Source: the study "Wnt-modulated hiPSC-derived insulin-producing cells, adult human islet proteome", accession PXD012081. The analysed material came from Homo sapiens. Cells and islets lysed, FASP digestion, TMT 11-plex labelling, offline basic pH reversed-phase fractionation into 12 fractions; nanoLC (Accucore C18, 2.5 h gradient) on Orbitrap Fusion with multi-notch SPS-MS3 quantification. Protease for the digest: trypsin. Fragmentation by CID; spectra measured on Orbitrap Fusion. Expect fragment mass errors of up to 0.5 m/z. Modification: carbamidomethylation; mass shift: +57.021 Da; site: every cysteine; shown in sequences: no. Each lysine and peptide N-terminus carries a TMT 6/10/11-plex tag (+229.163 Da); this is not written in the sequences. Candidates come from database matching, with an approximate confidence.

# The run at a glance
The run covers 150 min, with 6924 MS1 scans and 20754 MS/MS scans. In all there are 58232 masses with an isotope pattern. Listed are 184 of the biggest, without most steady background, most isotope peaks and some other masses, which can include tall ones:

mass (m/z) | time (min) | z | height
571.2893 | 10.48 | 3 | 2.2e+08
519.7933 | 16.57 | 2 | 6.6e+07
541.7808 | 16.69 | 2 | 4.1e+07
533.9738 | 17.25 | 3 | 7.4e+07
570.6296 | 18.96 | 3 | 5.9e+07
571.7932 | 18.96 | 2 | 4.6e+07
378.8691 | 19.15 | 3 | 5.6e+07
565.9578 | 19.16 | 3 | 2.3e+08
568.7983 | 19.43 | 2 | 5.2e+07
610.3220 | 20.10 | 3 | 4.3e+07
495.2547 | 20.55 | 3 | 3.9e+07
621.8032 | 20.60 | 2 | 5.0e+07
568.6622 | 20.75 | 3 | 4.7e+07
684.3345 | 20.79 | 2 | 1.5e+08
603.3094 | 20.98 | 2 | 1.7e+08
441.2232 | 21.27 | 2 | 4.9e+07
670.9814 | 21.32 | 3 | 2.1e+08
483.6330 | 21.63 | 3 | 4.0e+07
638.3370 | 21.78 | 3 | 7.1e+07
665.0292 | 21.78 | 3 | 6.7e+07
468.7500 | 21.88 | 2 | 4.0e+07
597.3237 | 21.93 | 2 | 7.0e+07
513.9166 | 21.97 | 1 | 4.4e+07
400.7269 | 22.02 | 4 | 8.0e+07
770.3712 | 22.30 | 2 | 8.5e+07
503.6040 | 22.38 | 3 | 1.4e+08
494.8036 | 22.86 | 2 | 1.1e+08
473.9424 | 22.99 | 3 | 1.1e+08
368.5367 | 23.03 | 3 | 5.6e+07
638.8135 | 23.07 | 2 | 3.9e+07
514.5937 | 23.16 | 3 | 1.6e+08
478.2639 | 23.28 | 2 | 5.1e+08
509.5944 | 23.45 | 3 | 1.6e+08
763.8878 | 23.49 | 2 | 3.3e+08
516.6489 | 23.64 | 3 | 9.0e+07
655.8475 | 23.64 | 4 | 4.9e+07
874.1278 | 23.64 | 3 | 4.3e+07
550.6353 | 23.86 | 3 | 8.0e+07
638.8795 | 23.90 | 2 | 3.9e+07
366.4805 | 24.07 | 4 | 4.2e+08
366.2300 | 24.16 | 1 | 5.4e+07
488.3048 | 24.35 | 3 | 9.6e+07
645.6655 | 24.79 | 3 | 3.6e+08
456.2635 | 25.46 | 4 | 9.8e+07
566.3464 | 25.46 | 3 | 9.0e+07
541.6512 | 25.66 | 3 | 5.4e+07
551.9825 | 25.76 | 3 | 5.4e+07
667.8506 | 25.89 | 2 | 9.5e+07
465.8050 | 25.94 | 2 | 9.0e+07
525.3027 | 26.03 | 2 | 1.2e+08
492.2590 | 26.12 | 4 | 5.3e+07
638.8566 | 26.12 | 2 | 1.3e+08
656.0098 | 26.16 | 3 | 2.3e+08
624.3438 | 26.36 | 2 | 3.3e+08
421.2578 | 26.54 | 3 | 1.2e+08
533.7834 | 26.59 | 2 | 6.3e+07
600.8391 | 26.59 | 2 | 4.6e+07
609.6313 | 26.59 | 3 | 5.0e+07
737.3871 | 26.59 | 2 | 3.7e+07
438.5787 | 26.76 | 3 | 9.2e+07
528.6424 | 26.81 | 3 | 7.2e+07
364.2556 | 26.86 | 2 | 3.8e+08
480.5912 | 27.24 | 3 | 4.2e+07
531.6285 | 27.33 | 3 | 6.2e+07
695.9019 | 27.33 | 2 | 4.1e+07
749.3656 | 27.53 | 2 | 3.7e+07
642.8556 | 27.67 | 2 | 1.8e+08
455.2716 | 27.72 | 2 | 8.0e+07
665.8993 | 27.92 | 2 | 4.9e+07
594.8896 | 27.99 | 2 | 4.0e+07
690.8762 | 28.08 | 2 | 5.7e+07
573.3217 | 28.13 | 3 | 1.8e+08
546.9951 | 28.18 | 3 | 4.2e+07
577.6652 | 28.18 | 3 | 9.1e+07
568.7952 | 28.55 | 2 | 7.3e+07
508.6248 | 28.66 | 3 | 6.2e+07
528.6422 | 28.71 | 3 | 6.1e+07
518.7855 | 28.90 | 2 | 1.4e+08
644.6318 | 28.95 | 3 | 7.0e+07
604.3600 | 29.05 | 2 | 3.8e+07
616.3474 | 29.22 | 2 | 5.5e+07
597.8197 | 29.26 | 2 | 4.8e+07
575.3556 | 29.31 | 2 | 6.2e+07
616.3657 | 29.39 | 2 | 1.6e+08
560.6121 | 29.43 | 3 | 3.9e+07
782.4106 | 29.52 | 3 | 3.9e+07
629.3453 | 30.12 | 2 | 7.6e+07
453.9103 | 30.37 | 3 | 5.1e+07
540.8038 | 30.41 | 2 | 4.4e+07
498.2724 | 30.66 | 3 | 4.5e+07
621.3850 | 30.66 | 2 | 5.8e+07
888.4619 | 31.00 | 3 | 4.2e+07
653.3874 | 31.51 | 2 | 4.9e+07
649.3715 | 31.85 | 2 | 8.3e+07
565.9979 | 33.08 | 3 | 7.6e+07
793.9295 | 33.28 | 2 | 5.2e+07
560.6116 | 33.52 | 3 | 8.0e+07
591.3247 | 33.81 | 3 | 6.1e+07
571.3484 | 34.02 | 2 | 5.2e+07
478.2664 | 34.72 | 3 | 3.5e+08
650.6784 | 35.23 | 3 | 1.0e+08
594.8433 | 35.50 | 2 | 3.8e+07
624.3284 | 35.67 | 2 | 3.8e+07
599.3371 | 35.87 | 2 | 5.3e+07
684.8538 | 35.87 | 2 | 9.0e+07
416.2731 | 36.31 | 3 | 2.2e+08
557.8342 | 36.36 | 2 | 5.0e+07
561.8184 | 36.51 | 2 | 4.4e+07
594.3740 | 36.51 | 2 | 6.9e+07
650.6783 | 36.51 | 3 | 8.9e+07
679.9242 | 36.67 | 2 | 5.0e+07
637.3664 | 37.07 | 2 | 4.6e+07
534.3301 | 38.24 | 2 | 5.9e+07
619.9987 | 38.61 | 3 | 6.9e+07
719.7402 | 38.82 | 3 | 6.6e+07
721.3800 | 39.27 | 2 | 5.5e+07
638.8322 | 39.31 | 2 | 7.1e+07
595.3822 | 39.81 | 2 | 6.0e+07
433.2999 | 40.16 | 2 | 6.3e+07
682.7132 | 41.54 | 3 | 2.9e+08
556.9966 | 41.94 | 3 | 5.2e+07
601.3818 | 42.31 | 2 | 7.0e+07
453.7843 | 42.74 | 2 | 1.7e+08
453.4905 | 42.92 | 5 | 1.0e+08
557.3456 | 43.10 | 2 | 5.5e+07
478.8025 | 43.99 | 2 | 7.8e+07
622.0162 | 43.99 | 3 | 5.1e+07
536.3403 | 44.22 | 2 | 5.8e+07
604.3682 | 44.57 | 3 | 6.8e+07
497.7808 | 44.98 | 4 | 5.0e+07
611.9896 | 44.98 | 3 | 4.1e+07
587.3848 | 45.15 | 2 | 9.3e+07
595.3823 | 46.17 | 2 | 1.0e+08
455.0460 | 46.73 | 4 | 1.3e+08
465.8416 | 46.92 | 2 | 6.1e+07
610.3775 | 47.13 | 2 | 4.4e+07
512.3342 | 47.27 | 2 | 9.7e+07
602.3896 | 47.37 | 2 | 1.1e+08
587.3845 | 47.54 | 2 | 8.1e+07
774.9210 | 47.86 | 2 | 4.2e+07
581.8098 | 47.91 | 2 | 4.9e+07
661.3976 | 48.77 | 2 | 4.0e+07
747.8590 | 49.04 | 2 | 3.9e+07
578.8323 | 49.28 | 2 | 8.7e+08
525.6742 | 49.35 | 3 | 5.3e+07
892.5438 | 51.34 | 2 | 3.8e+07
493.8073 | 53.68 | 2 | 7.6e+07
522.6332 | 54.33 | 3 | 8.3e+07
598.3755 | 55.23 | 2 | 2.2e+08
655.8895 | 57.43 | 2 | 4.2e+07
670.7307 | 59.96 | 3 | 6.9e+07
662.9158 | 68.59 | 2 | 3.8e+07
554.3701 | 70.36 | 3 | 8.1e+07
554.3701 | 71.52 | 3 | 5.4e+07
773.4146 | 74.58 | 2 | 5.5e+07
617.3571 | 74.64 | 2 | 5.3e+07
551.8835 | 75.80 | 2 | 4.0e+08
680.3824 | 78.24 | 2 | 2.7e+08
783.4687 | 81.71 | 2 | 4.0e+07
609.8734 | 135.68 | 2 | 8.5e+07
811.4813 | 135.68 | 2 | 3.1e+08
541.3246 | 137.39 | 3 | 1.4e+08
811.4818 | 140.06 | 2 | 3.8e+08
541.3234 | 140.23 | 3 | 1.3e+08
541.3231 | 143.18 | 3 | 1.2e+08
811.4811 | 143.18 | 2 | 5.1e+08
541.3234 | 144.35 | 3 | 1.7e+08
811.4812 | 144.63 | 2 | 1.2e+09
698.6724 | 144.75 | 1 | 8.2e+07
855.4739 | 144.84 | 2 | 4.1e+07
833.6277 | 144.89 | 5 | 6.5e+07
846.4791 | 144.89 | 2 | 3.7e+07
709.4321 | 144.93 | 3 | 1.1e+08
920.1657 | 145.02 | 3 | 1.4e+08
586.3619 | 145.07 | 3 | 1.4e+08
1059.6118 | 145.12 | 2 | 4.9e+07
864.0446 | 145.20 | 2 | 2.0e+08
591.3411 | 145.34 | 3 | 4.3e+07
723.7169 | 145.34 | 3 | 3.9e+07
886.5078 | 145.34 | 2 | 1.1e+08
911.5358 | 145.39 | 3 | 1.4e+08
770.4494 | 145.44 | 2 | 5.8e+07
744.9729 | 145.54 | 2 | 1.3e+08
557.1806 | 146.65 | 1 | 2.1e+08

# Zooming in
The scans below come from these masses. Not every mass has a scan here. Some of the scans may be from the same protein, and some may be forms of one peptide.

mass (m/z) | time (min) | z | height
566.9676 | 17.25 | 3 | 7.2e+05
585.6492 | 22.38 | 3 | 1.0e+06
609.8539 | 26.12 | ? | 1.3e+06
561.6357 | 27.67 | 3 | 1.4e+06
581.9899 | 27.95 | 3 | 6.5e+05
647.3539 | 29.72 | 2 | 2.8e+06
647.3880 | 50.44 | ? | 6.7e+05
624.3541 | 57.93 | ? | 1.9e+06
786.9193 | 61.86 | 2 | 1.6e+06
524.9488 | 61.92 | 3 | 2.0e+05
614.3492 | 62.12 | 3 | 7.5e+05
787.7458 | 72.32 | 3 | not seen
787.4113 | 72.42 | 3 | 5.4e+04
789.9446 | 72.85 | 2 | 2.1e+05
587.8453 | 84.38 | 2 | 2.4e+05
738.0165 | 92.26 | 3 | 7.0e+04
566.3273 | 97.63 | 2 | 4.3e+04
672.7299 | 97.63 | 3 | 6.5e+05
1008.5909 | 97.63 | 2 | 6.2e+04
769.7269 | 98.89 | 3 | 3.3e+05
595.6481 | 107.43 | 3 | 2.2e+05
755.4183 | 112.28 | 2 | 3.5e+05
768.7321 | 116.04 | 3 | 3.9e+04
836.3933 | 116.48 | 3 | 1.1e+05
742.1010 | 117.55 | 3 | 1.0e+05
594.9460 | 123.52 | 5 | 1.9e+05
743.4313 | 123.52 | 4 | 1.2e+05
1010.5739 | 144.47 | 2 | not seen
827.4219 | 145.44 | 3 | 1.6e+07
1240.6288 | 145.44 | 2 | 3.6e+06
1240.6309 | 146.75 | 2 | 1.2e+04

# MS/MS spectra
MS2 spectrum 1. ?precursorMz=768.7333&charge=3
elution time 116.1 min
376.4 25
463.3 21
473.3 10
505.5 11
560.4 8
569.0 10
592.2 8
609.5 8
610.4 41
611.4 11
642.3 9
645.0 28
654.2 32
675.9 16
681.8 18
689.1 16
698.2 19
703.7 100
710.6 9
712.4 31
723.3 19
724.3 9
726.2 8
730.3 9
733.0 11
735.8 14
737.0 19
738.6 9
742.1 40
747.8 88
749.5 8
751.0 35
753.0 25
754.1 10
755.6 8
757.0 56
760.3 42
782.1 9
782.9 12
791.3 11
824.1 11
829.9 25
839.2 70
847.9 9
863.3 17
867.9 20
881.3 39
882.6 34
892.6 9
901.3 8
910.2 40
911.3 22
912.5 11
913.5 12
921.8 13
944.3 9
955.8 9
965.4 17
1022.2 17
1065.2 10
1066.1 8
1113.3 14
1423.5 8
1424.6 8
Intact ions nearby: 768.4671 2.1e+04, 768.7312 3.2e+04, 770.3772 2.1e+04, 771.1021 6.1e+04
Annotation: 703.7 is b(10)-H2O^2, 839.2 is b(13)-H2O^2, 610.4 is y(3), 910.2 is b(5), 881.3 is y(6), 654.2 is b(9)-H2O^2, 712.4 is b(10)^2, 829.9 is y(13)^2, 376.4 is y(1), 911.3 is b(5) iso1, 463.3 is y(2), 698.2 is y(11)^2, 723.3 is y(4), 921.8 is b(14)^2, 791.3 is b(12)^2, 611.4 is y(3) iso1, 724.3 is y(4) iso1, 847.9 is b(13)^2, 1424.6 is b(10) iso1, 1423.5 is b(10), 592.2 is y(3)-H2O
Rank 1: EWTTYPESTVGTLM(+15.99)SK
Confidence: 0.99
Next best: none found
Protein: Death-associated protein kinase 1 (DAPK1, P53355)

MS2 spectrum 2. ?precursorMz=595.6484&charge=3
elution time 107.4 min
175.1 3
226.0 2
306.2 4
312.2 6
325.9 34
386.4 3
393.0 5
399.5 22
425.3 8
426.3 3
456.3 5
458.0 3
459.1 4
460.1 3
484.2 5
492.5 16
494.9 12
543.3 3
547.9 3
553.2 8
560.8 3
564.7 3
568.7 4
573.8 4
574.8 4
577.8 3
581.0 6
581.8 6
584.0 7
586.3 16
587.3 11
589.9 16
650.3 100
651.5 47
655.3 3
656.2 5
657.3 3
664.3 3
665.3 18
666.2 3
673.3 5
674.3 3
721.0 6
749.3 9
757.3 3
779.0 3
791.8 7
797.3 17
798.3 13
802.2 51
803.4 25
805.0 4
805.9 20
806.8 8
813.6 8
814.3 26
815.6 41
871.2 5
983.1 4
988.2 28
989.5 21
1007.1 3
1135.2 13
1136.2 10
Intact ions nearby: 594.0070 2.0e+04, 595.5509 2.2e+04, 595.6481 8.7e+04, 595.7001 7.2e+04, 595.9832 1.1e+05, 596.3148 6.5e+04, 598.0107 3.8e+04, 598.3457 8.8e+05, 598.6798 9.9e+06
Annotation: 650.3 is y(5), 802.2 is b(6), 651.5 is y(5) iso1, 325.9 is y(5)^2, 988.2 is b(7), 803.4 is b(6) iso1, 399.5 is y(6)^2, 805.9 is b(12)^2, 797.3 is y(6), 589.9 is precursor-H2O^3, 492.5 is y(7)^2, 586.3 is b(4), 1135.2 is b(8), 494.9 is b(7)^2, 1136.2 is b(8) iso1, 425.3 is y(3), 553.2 is y(4), 312.2 is y(2), 673.3 is b(5), 655.3 is b(5)-H2O, 175.1 is y(1), 674.3 is b(5) iso1, 426.3 is y(3) iso1
Rank 1: ALGDSEWFPQLHR
Confidence: 0.99
Next best: none found
Protein: Myotubularin-related protein 13 (SBF2, Q86WG5)

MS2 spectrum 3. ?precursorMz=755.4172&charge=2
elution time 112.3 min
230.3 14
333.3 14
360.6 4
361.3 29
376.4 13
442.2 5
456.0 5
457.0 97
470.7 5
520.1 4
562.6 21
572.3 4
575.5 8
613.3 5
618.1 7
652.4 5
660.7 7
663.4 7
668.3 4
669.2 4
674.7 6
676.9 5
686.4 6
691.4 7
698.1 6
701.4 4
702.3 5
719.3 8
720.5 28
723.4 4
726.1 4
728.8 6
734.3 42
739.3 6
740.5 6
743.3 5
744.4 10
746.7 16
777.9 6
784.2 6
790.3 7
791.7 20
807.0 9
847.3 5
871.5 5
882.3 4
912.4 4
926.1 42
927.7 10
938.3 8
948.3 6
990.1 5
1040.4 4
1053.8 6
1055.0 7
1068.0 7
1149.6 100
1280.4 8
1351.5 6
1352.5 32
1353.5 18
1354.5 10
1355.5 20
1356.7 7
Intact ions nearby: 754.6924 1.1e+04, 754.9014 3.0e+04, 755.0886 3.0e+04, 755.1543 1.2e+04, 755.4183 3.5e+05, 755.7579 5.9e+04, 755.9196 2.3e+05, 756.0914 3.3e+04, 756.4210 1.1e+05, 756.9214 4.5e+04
Annotation: 1149.6 is y(8), 361.3 is b(1), 720.5 is y(4), 562.6 is y(2), 791.7 is y(5), 746.7 is precursor-H2O^2, 333.3 is a(1), 376.4 is y(1), 719.3 is b(4), 575.5 is y(8)^2, 663.4 is y(3), 572.3 is b(3), 701.4 is b(4)-H2O
Rank 1: MPNFAGTWK
Confidence: 0.99
Next best: none found
Protein: Cellular retinoic acid-binding protein 1 (CRABP1, P29762)

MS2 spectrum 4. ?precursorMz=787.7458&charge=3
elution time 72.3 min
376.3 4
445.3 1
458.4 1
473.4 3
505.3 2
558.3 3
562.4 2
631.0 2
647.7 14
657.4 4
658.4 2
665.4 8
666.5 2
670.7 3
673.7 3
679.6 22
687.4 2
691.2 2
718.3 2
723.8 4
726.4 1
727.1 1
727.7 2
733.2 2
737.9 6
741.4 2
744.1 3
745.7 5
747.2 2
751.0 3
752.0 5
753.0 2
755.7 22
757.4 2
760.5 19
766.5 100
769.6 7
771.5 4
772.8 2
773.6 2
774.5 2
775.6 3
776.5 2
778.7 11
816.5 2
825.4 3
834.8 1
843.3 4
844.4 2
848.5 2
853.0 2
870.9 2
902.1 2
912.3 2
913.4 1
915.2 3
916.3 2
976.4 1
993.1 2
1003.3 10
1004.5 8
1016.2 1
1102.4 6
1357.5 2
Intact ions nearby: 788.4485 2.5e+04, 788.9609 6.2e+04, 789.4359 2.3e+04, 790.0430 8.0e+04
Annotation: 679.6 is y(9)^2, 760.5 is y(4)-H2O, 778.7 is y(4), 1003.3 is b(7), 665.4 is y(3), 657.4 is b(4), 376.3 is y(1), 825.4 is b(6)-H2O, 558.3 is b(3), 848.5 is b(13)^2, 631.0 is y(8)^2, 902.1 is y(13)^2, 666.5 is y(3) iso1, 658.4 is b(4) iso1
Rank 1: SQIVSVCPPM(+15.99)THLCEK selected as M+1
Confidence: 0.85
Next best: SQIVSVCPP(+15.99)MTHLCEK selected as M+1 (0.10)
Protein: Death-associated protein kinase 1 (DAPK1, P53355)

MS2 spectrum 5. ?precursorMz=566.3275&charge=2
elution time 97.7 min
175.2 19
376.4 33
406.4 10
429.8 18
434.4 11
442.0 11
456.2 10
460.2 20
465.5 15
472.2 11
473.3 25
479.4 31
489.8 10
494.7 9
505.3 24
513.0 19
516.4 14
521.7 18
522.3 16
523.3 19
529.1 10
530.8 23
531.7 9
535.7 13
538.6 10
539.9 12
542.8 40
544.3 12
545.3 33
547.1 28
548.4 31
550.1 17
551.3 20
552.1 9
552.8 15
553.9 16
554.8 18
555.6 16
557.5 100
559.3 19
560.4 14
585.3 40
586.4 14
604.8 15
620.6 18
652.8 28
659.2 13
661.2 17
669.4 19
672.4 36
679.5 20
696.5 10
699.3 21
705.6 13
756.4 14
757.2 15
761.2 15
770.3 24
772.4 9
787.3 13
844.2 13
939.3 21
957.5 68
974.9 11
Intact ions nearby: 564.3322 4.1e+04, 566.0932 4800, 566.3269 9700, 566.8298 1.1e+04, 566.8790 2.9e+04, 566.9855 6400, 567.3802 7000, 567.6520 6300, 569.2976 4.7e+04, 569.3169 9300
Annotation: 557.5 is precursor-H2O^2, 957.5 is b(7), 473.3 is b(2) or y(4), 175.2 is y(1)
Rank 1: GWSVQGLR
Confidence: 0.99
Next best: none found
Protein: Rho GTPase-activating protein 39 (ARHGAP39, Q9C0H5)

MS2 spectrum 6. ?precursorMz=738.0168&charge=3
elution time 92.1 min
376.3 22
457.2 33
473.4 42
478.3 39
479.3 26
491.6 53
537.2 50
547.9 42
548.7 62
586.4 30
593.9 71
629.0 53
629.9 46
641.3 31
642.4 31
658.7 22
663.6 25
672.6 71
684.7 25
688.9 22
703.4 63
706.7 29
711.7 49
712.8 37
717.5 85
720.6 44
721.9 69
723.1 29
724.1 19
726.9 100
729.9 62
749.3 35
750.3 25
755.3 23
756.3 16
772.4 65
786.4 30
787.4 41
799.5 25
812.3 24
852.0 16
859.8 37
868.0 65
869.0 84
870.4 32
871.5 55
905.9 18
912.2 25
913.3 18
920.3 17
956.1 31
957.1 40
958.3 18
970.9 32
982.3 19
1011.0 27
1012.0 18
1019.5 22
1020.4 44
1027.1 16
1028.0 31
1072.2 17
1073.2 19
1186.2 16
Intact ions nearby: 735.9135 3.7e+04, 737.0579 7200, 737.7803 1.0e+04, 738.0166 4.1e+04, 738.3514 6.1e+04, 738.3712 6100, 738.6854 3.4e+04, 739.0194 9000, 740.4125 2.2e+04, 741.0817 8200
Annotation: 672.6 is b(10)^2, 868.0 is b(13)^2, 629.0 is b(9)^2, 720.6 is b(11)-H2O^2, 473.4 is b(3), 478.3 is y(4), 749.3 is b(5), 870.4 is y(14)^2, 641.3 is y(5), 586.4 is b(4), 786.4 is b(12)^2, 663.6 is b(10)-H2O^2, 755.3 is y(6), 1019.5 is b(16)^2
Rank 1: DAGIYYCLASNNYGM(+15.99)VR
Confidence: 0.99
Next best: none found
Protein: Contactin-1 (CNTN1, Q12860)

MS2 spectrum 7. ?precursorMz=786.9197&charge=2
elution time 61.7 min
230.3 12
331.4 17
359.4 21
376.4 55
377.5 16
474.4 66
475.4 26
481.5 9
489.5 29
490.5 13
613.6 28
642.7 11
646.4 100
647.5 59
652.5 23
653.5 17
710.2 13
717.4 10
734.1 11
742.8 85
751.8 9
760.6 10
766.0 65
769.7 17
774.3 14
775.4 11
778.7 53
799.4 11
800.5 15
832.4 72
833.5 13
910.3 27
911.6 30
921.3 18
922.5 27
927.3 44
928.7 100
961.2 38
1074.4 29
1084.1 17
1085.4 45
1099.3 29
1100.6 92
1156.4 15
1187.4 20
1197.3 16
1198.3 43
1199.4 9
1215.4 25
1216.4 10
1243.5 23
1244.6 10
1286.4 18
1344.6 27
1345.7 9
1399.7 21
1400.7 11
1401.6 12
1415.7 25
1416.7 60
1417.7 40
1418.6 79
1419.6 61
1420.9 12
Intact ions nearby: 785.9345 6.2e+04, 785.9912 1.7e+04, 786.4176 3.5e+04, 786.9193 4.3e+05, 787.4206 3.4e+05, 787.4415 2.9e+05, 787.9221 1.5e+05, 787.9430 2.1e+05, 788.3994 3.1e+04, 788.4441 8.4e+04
Annotation: 646.4 is b(4), 474.4 is b(2), 376.4 is y(1), 927.3 is y(5), 489.5 is y(2), 475.4 is b(2) iso1, 652.5 is y(3), 359.4 is b(1), 331.4 is a(1), 377.5 is y(1) iso1, 774.3 is b(5), 490.5 is y(2) iso1, 799.4 is y(4)
Rank 1: Q(+0.98)DGDQFYIK
Confidence: 0.95
Next best: none found
Protein: Cellular retinoic acid-binding protein 1 (CRABP1, P29762)

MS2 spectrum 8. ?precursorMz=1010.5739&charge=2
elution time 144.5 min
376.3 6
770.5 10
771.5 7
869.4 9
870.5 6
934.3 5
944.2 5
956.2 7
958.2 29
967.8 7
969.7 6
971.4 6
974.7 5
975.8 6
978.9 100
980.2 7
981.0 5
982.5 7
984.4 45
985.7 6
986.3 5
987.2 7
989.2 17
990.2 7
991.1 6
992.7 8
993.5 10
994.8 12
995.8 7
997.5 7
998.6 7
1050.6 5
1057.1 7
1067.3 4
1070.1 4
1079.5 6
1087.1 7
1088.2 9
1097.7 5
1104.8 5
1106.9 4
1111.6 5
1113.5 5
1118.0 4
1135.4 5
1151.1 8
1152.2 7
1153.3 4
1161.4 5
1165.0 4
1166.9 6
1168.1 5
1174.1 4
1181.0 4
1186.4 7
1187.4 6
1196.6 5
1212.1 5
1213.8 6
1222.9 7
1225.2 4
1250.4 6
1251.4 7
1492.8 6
Annotation: 984.4 is y(7), 770.5 is y(5), 869.4 is y(6), 376.3 is y(1), 1250.4 is b(10)
Rank 1: DLSSGTM(+15.99)VDVPALIK
Confidence: 0.90
Next best: none found
Protein: Death-associated protein kinase 1 (DAPK1, P53355)

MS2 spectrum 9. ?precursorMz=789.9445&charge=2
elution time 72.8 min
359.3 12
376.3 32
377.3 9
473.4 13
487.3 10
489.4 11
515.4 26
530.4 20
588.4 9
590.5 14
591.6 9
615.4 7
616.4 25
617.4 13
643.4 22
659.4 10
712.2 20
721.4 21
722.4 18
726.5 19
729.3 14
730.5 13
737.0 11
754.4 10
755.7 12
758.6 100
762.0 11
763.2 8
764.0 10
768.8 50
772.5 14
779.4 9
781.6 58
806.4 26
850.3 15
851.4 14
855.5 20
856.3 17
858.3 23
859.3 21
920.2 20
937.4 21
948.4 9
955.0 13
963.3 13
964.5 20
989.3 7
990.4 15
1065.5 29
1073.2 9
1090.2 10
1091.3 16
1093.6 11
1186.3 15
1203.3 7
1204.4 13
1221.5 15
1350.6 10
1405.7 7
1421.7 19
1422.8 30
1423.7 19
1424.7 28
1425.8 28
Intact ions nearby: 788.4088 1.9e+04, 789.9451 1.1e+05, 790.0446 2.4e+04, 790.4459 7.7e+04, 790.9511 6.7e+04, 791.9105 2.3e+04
Annotation: 376.3 is y(1), 616.4 is b(3), 858.3 is b(5), 721.4 is y(4), 850.3 is y(5), 590.5 is y(3), 729.3 is b(4), 617.4 is b(3) iso1, 359.3 is b(1) or y(1)-NH3, 489.4 is y(2), 487.3 is b(2), 588.4 is a(3), 377.3 is y(1) iso1, 1203.3 is b(8), 989.3 is b(6)
Rank 1: EQELEMTIK
Confidence: 0.99
Next best: none found
Protein: Golgin subfamily A member 4 (GOLGA4, Q13439)

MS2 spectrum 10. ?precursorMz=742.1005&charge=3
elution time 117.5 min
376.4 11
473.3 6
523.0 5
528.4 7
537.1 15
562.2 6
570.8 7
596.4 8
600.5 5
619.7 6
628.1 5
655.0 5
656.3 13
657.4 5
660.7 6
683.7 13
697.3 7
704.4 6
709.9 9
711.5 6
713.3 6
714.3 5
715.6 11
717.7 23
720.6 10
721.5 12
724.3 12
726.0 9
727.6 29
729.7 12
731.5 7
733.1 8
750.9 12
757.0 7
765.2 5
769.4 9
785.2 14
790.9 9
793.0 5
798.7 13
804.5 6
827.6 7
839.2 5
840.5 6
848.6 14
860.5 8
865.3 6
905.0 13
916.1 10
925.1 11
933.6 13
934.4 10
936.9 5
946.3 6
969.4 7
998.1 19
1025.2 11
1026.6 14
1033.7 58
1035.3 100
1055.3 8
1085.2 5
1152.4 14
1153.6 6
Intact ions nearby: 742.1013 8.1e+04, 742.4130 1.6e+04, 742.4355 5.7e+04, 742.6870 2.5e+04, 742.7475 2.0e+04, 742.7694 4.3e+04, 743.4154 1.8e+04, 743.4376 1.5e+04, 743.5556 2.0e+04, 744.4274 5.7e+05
Annotation: 537.1 is b(8)^2, 785.2 is y(12)^2, 798.7 is y(5), 656.3 is b(5), 925.1 is b(16)^2 or y(15)-H2O^2, 376.4 is y(1), 916.1 is b(16)-H2O^2, 769.4 is b(6), 596.4 is y(3), 697.3 is y(4), 655.0 is y(10)^2
Rank 1: GAGLQLFRPSGITTGYK
Confidence: 0.99
Next best: none found
Protein: Beta-1,4-galactosyltransferase 7 (B4GALT7, Q9UBV7)

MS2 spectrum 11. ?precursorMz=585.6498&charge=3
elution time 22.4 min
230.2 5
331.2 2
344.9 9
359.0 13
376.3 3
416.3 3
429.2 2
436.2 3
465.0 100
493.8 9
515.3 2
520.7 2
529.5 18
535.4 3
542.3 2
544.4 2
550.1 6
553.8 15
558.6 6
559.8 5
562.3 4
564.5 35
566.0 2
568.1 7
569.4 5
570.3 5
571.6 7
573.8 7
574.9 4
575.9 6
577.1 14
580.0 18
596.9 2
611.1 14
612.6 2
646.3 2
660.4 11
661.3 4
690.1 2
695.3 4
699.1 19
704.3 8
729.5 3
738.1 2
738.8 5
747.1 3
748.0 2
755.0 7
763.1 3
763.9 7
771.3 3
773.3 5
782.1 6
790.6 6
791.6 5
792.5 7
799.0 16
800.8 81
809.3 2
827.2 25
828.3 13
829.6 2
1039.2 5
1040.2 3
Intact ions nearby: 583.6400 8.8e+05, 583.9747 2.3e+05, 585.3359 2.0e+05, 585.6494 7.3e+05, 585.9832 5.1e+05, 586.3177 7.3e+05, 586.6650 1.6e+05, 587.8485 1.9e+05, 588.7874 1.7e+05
Annotation: 465.0 is b(4)^2, 827.2 is y(7), 699.1 is y(10)^2, 580.0 is precursor-H2O^3, 529.5 is b(5)^2, 611.1 is b(6)^2, 828.3 is y(7) iso1, 359.0 is b(2)^2 or b(1), 660.4 is b(7)^2, 704.3 is b(8)^2, 535.4 is y(5), 436.2 is y(4)
Rank 1: EKPDEYVSSSR
Confidence: 0.99
Next best: none found
Protein: BRD4-interacting chromatin-remodeling complex-associated protein (BICRA, Q9NZM4)

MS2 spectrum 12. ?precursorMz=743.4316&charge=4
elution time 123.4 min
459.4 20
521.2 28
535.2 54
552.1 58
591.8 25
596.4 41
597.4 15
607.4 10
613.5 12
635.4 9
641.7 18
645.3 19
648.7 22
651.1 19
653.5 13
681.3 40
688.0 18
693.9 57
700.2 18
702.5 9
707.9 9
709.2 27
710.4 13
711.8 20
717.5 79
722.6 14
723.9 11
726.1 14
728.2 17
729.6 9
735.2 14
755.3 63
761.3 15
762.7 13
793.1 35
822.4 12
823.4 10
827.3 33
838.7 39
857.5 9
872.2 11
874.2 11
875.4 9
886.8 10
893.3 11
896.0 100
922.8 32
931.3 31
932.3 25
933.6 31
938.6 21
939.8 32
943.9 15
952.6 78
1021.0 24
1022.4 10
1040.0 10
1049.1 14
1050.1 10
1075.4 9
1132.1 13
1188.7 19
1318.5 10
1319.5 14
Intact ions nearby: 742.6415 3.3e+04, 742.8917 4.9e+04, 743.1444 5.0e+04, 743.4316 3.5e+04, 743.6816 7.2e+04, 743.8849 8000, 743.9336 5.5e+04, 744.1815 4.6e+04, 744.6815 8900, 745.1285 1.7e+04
Annotation: 896.0 is y(14)^2, 717.5 is b(16)^3, 552.1 is b(11)^3, 535.2 is b(8)^2, 596.4 is y(5), 838.7 is y(13)^2, 827.3 is b(11)^2, 1021.0 is y(16)^2, 648.7 is b(10)^2, 459.4 is y(4) or b(2), 651.1 is b(14)^3 or y(12)-H2O^2, 597.4 is y(5) iso1, 761.3 is b(5), 1049.1 is y(17)^2, 1132.1 is b(17)^2, 822.4 is y(7), 872.2 is y(22)^3, 1040.0 is b(15)^2 or y(17)-H2O^2, 857.5 is b(6)-NH3 or b(20)^3, 635.4 is y(15)^3, 1075.4 is b(16)^2
Rank 1: QTTSNLGHLNKPSIQALIHGLNR
Confidence: 0.99
Next best: none found
Protein: 26S proteasome non-ATPase regulatory subunit 14 (PSMD14, O00487)

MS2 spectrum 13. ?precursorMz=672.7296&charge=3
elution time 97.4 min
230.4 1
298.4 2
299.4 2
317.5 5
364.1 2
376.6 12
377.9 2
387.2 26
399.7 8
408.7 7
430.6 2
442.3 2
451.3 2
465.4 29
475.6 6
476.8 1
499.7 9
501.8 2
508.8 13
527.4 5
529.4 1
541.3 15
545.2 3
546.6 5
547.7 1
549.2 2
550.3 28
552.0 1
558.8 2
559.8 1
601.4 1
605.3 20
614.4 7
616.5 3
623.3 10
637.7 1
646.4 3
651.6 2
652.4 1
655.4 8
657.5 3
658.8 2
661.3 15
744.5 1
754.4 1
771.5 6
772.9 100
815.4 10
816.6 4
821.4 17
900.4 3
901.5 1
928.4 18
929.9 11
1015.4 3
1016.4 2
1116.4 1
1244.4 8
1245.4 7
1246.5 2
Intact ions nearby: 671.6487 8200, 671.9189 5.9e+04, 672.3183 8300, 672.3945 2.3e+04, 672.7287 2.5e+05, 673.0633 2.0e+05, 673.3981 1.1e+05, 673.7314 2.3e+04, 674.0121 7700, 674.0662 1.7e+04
Annotation: 772.9 is y(5), 550.3 is b(9)-H2O^2, 387.2 is y(5)^2, 821.4 is b(14)^2, 508.8 is b(8)^2, 376.6 is y(1), 623.3 is b(10)^2, 815.4 is b(6), 499.7 is b(8)-H2O^2, 475.6 is y(2), 771.5 is b(13)^2, 546.6 is y(3), 816.6 is b(6) iso1, 545.2 is y(8)^2, 476.8 is y(2) iso1, 547.7 is y(3) iso1
Rank 1: LSVQSAISTQPEAVK
Confidence: 0.99
Next best: none found
Protein: Microtubule-actin cross-linking factor 1, isoforms 1/2/3/4/5 (MACF1, Q9UPN3)

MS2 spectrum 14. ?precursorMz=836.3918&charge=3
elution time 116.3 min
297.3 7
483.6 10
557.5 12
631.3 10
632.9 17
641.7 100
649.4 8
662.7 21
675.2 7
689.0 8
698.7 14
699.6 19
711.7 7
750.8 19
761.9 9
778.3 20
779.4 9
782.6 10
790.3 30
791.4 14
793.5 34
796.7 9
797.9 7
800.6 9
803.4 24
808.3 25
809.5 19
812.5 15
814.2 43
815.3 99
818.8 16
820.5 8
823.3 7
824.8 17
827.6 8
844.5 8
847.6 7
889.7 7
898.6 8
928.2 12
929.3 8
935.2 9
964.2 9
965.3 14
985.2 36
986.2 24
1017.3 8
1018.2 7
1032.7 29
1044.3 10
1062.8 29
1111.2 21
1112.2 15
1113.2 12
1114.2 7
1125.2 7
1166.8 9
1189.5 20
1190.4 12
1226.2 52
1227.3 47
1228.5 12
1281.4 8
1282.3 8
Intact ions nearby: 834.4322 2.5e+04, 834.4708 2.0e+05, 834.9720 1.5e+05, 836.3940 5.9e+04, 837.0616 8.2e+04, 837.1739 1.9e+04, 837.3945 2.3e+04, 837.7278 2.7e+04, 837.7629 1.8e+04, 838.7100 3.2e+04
Annotation: 641.7 is y(12)^2, 1226.2 is b(7), 1227.3 is b(7) iso1, 814.2 is y(7), 985.2 is y(9), 790.3 is b(11)^2, 986.2 is y(9) iso1, 1111.2 is b(6), 778.3 is b(4), 1112.2 is b(6) iso1, 698.7 is y(13)^2, 928.2 is y(8), 557.5 is y(10)^2, 631.3 is b(3), 1166.8 is b(18)^2, 761.9 is b(10)^2, 964.2 is b(5), 779.4 is b(4) iso1, 1281.4 is y(12), 929.3 is y(8) iso1, 1282.3 is y(12) iso1, 1017.3 is b(15)^2, 847.6 is b(12)^2
Rank 1: CIQM(+15.99)WFDPAQGNPNEEVAR
Confidence: 0.99
Next best: none found
Protein: Folate receptor alpha (FOLR1, P15328)

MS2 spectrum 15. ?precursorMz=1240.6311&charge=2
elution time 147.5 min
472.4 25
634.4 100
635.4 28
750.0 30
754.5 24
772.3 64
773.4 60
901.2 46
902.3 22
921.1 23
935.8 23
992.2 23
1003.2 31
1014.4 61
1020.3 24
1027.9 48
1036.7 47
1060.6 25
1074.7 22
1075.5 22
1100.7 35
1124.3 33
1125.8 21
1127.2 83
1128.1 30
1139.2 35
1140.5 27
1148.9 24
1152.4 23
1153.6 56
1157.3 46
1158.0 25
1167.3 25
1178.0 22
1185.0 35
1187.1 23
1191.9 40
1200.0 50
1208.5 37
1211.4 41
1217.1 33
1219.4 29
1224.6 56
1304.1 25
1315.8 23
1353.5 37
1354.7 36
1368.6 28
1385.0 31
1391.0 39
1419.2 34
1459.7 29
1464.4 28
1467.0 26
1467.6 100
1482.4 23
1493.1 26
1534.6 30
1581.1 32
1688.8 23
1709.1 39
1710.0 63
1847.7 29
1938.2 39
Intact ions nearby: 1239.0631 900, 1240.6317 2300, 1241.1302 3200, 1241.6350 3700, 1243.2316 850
Annotation: 634.4 is y(5), 1127.2 is b(8), 772.3 is b(5), 1014.4 is b(7), 901.2 is b(6), 1353.5 is y(12), 1139.2 is y(10), 1128.1 is b(8) iso1, 635.4 is y(5) iso1, 472.4 is b(2), 992.2 is y(9), 902.3 is b(6) iso1
Rank 1: ELANDELILTFGADDVVCTR
Confidence: 0.99
Next best: none found
Protein: Cellular retinoic acid-binding protein 1 (CRABP1, P29762)

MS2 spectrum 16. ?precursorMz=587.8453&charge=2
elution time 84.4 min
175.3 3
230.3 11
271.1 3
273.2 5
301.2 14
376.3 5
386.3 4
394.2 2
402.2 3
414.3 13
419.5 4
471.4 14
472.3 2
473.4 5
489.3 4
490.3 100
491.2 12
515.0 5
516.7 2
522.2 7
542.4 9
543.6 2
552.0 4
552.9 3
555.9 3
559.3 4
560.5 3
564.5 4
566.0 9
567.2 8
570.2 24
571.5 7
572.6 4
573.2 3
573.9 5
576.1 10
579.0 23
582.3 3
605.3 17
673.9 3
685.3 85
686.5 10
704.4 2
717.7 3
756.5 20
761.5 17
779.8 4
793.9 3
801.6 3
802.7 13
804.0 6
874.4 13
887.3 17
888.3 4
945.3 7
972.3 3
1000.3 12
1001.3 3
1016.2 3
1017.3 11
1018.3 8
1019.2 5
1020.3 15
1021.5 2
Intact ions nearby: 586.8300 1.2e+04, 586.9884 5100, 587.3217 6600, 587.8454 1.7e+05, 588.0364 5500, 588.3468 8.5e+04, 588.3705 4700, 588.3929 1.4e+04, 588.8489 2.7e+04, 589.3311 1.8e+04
Annotation: 490.3 is y(4), 685.3 is b(5), 570.2 is b(4), 579.0 is precursor-H2O^2, 756.5 is b(6), 605.3 is y(5), 761.5 is y(7), 887.3 is b(7), 471.4 is b(3), 301.2 is b(1), 414.3 is b(2), 874.4 is y(8), 491.2 is y(4) iso1, 1000.3 is b(8), 686.5 is b(5) iso1, 542.4 is a(4), 273.2 is a(1), 386.3 is a(2), 888.3 is b(7) iso1, 402.2 is y(3)-NH3, 1001.3 is b(8) iso1, 271.1 is y(2)-NH3, 704.4 is y(6)
Rank 1: ALGVN(+0.98)AMLR
Confidence: 0.99
Next best: none found
Protein: Cellular retinoic acid-binding protein 1 (CRABP1, P29762)

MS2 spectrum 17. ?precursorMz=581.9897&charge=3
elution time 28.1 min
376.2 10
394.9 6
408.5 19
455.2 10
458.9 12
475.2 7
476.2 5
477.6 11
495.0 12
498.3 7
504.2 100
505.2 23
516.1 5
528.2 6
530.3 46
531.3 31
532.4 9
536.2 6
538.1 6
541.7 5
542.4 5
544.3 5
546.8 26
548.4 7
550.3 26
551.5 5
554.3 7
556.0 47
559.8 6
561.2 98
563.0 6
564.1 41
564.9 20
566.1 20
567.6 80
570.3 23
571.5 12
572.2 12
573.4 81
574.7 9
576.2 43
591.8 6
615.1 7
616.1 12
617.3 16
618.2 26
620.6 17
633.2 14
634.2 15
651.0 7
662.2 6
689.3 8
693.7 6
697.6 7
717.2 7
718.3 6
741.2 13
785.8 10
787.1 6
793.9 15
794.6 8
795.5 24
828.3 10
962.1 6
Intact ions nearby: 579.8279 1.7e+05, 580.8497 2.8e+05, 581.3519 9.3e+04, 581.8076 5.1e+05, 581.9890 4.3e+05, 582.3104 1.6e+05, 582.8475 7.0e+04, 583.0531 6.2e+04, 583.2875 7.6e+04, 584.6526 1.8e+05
Annotation: 530.3 is y(10)^2, 576.2 is precursor-H2O^3, 564.1 is b(8)^2, 618.2 is y(6), 408.5 is b(5)^2, 620.6 is b(9)^2, 458.9 is b(6)^2, 828.3 is y(8), 785.8 is b(13)^2
Rank 1: NREGETPLLTASAR
Confidence: 0.80
Next best: none found
Protein: Death-associated protein kinase 1 (DAPK1, P53355), if the peptide is right

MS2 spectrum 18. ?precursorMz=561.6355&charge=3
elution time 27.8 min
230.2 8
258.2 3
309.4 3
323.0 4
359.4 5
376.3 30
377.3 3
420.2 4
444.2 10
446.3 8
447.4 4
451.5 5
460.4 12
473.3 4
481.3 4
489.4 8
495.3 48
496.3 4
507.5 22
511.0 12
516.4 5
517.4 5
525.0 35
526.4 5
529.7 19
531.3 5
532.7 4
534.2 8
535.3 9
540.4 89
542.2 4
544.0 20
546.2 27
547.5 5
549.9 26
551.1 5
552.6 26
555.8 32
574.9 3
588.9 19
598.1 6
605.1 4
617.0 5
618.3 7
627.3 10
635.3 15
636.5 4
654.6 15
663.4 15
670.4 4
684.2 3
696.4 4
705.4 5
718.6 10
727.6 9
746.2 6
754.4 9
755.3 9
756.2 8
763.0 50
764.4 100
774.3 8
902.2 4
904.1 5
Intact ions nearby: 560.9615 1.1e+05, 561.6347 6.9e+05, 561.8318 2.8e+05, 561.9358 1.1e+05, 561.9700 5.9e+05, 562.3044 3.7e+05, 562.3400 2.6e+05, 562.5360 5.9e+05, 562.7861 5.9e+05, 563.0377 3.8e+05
Annotation: 764.4 is y(4), 525.0 is b(6)^2, 555.8 is precursor-H2O^3, 376.3 is y(1), 507.5 is y(2), 588.9 is b(7)^2, 635.3 is y(3), 654.6 is b(8)^2, 460.4 is b(5)^2, 627.3 is b(3)-NH3, 636.5 is y(3) iso1, 377.3 is y(1) iso1
Rank 1: EREFQEQMK
Confidence: 0.99
Next best: none found
Protein: Golgin subfamily A member 4 (GOLGA4, Q13439)

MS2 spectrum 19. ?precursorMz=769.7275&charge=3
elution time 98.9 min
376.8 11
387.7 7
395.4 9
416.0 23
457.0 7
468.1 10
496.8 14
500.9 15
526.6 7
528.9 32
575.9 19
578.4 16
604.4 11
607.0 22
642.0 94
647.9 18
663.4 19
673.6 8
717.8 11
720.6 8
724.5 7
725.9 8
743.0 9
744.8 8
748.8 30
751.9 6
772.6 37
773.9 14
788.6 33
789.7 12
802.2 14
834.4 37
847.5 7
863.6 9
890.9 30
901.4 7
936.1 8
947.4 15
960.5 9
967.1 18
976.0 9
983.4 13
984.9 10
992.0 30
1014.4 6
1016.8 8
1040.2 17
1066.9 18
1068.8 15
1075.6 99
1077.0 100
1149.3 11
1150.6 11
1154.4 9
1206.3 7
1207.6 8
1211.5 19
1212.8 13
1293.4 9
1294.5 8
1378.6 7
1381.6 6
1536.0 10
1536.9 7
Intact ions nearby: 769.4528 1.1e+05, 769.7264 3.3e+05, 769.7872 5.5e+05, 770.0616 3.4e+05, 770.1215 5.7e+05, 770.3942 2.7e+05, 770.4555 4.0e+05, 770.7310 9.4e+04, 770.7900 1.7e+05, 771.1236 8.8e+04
Annotation: 834.4 is y(14)^2, 788.6 is b(5), 890.9 is y(15)^2, 1066.9 is b(17)^2, 947.4 is y(7)-H2O, 802.2 is y(6), 983.4 is y(17)^2, 789.7 is b(5) iso1, 1293.4 is y(11), 673.6 is y(5), 1294.5 is y(11) iso1, 1016.8 is b(16)^2, 1014.4 is b(7)
Rank 1: LIANM(+15.99)PESGPSYEFHLTR
Confidence: 0.90
Next best: none found
Protein: ERO1-like protein alpha (ERO1A, Q96HE7)

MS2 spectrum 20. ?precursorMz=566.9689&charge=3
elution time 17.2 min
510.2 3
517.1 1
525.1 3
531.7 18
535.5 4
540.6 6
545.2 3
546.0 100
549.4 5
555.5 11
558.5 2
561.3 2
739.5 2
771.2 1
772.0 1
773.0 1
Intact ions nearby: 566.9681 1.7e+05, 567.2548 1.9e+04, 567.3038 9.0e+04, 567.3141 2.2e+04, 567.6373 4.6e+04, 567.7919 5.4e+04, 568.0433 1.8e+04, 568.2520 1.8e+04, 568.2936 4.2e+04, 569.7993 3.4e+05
Annotation: 525.1 is b(6)^2
Rank 1: EREFQEQM(+15.99)K
Confidence: 0.60
Next best: none found
Protein: Golgin subfamily A member 4 (GOLGA4, Q13439), if the peptide is right

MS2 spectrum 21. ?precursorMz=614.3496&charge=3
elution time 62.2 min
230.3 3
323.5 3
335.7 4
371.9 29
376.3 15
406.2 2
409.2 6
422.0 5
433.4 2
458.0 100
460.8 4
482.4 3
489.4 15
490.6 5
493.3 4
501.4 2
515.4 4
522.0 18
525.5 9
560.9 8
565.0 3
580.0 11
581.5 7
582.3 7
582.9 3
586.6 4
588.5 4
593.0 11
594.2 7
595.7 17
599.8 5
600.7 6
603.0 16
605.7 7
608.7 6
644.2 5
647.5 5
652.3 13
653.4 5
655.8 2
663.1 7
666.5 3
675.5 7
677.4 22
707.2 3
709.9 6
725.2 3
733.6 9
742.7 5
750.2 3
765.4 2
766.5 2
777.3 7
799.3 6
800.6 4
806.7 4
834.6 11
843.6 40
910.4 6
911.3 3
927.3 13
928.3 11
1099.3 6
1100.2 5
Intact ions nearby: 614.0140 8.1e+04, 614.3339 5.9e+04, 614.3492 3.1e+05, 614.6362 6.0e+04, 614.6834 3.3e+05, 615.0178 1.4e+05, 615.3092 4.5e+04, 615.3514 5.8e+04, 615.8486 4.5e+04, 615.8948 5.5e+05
Compared with scan 7, this peptide measures about 268.20 Da heavier. Shared peaks include scan 7's y(1), y(2), y(3) and y(5).
Annotation: 458.0 is b(6)^2, 371.9 is b(4)^2, 522.0 is y(6)^2 or b(7)^2, 595.7 is b(8)^2, 489.4 is y(2), 376.3 is y(1), 652.3 is y(3), 927.3 is y(5), 733.6 is b(10)^2, 653.4 is y(3) iso1
Rank 1: IRQDGDQFYIK
Confidence: 0.99
Next best: none found
Protein: Cellular retinoic acid-binding protein 1 (CRABP1, P29762)

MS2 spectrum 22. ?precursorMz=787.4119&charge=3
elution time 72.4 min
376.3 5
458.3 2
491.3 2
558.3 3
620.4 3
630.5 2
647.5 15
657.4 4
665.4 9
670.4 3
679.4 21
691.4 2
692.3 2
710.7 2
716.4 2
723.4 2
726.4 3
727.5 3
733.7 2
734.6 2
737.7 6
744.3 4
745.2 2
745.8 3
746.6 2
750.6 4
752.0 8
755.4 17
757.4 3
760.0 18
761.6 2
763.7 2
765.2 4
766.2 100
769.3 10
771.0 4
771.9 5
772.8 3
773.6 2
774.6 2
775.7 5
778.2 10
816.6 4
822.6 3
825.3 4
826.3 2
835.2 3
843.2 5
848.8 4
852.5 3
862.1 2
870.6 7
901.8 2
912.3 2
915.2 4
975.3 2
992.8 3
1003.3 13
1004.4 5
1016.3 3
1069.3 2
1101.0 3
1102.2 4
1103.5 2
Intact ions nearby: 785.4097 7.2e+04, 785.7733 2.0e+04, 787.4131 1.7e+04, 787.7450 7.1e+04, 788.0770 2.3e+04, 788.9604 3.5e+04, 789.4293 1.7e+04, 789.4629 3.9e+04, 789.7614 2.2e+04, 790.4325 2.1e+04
Annotation: 679.4 is y(9)^2, 1003.3 is b(7), 778.2 is y(4), 665.4 is y(3), 1004.4 is b(7) iso1, 744.3 is b(5), 915.2 is y(5), 558.3 is b(3), 1016.3 is y(6), 901.8 is y(13)^2, 745.2 is b(5) iso1
Rank 1: SQIVSVCPPM(+15.99)THLCEK
Confidence: 0.99
Next best: none found
Protein: Death-associated protein kinase 1 (DAPK1, P53355)

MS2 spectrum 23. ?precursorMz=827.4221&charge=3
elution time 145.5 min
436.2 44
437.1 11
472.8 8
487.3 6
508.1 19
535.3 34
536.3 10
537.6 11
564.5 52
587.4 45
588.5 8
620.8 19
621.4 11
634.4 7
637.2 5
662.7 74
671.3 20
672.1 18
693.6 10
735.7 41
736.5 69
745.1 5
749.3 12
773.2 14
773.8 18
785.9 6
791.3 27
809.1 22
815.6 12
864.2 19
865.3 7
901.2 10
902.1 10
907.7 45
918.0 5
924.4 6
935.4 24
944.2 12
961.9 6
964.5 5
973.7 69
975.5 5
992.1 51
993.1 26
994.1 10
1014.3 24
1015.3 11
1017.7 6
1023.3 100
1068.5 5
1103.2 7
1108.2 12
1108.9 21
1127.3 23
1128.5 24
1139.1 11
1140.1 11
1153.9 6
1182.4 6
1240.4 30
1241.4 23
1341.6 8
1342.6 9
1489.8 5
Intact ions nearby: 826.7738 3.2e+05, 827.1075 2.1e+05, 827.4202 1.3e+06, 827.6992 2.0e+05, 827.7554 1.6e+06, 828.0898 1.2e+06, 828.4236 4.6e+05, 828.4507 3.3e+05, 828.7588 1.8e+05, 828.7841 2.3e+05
Same neutral mass as scan 15, at another charge, but 2 min earlier. Shared peaks include that scan's b(6), b(7), b(8), y(5), y(9) and y(10).
Annotation: 1023.3 is b(17)^2, 973.7 is b(16)^2, 992.1 is y(9), 436.2 is y(3), 735.7 is b(11)-H2O^2, 535.3 is y(4), 1240.4 is y(11) or b(9), 993.1 is y(9) iso1, 935.4 is y(8), 1014.3 is b(7), 1127.3 is b(8), 809.1 is b(13)^2, 671.3 is b(10)^2, 620.8 is y(11)^2, 864.2 is y(7), 773.8 is b(12)^2, 749.3 is y(6), 437.1 is y(3) iso1, 1015.3 is b(7) iso1, 1139.1 is y(10), 901.2 is b(6), 536.3 is y(4) iso1, 1341.6 is b(10), 1103.2 is b(18)^2, 634.4 is y(5), 865.3 is y(7) iso1, 964.5 is b(16)-H2O^2
Rank 1: ELANDELILTFGADDVVCTR
Confidence: 0.99
Next best: none found
Protein: Cellular retinoic acid-binding protein 1 (CRABP1, P29762)

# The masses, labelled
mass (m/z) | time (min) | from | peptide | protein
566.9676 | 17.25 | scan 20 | EREFQEQM(+15.99)K (uncertain) | GOLGA4, if the peptide is right
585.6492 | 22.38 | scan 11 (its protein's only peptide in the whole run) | EKPDEYVSSSR | BICRA (rests on one peptide)
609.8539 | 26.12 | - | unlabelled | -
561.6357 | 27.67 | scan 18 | EREFQEQMK | GOLGA4
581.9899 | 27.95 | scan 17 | NREGETPLLTASAR (uncertain) | DAPK1, if the peptide is right
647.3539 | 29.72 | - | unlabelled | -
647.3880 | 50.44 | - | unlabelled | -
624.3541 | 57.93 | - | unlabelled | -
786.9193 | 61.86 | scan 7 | Q(+0.98)DGDQFYIK | CRABP1
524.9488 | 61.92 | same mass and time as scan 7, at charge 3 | Q(+0.98)DGDQFYIK | CRABP1
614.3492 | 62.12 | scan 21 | IRQDGDQFYIK | CRABP1
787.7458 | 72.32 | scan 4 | SQIVSVCPPM(+15.99)THLCEK selected as M+1 (site uncertain) | DAPK1
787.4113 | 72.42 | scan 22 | SQIVSVCPPM(+15.99)THLCEK | DAPK1
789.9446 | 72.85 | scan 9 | EQELEMTIK | GOLGA4
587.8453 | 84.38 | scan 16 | ALGVN(+0.98)AMLR | CRABP1
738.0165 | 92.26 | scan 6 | DAGIYYCLASNNYGM(+15.99)VR | CNTN1
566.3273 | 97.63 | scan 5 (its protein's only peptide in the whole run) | GWSVQGLR | ARHGAP39 (rests on one peptide)
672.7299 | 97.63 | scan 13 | LSVQSAISTQPEAVK | MACF1
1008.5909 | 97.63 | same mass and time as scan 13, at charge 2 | LSVQSAISTQPEAVK | MACF1
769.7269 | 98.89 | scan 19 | LIANM(+15.99)PESGPSYEFHLTR | ERO1A
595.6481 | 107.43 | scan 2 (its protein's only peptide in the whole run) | ALGDSEWFPQLHR | SBF2 (rests on one peptide)
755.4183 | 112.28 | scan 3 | MPNFAGTWK | CRABP1
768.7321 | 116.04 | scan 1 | EWTTYPESTVGTLM(+15.99)SK | DAPK1
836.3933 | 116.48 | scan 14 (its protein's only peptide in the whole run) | CIQM(+15.99)WFDPAQGNPNEEVAR | FOLR1 (rests on one peptide)
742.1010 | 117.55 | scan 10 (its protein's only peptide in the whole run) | GAGLQLFRPSGITTGYK | B4GALT7 (rests on one peptide)
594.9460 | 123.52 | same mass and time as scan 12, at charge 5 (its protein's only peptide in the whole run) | QTTSNLGHLNKPSIQALIHGLNR | PSMD14 (rests on one peptide)
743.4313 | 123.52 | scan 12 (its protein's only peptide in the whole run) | QTTSNLGHLNKPSIQALIHGLNR | PSMD14 (rests on one peptide)
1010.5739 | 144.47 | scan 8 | DLSSGTM(+15.99)VDVPALIK | DAPK1
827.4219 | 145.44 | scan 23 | ELANDELILTFGADDVVCTR | CRABP1
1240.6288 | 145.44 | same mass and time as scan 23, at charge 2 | ELANDELILTFGADDVVCTR | CRABP1
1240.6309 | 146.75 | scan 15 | ELANDELILTFGADDVVCTR | CRABP1

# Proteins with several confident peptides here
- Scans 1, 4, 8 and 22: 3 peptides of Death-associated protein kinase 1 (DAPK1, P53355). These scans cover residues 953-968, 1094-1108 and 1364-1379 of its 1430 residues. Scan 17 may belong here too.
- Scans 3, 7, 15, 16, 21 and 23: 5 peptides of Cellular retinoic acid-binding protein 1 (CRABP1, P29762). These scans cover residues 1-9, 22-30, 44-54 and 113-132 of its 137 residues.
- Scans 9 and 18: 2 peptides of Golgin subfamily A member 4 (GOLGA4, Q13439). These scans cover residues 504-512 and 2009-2017 of its 2230 residues. Scan 20 may belong here too.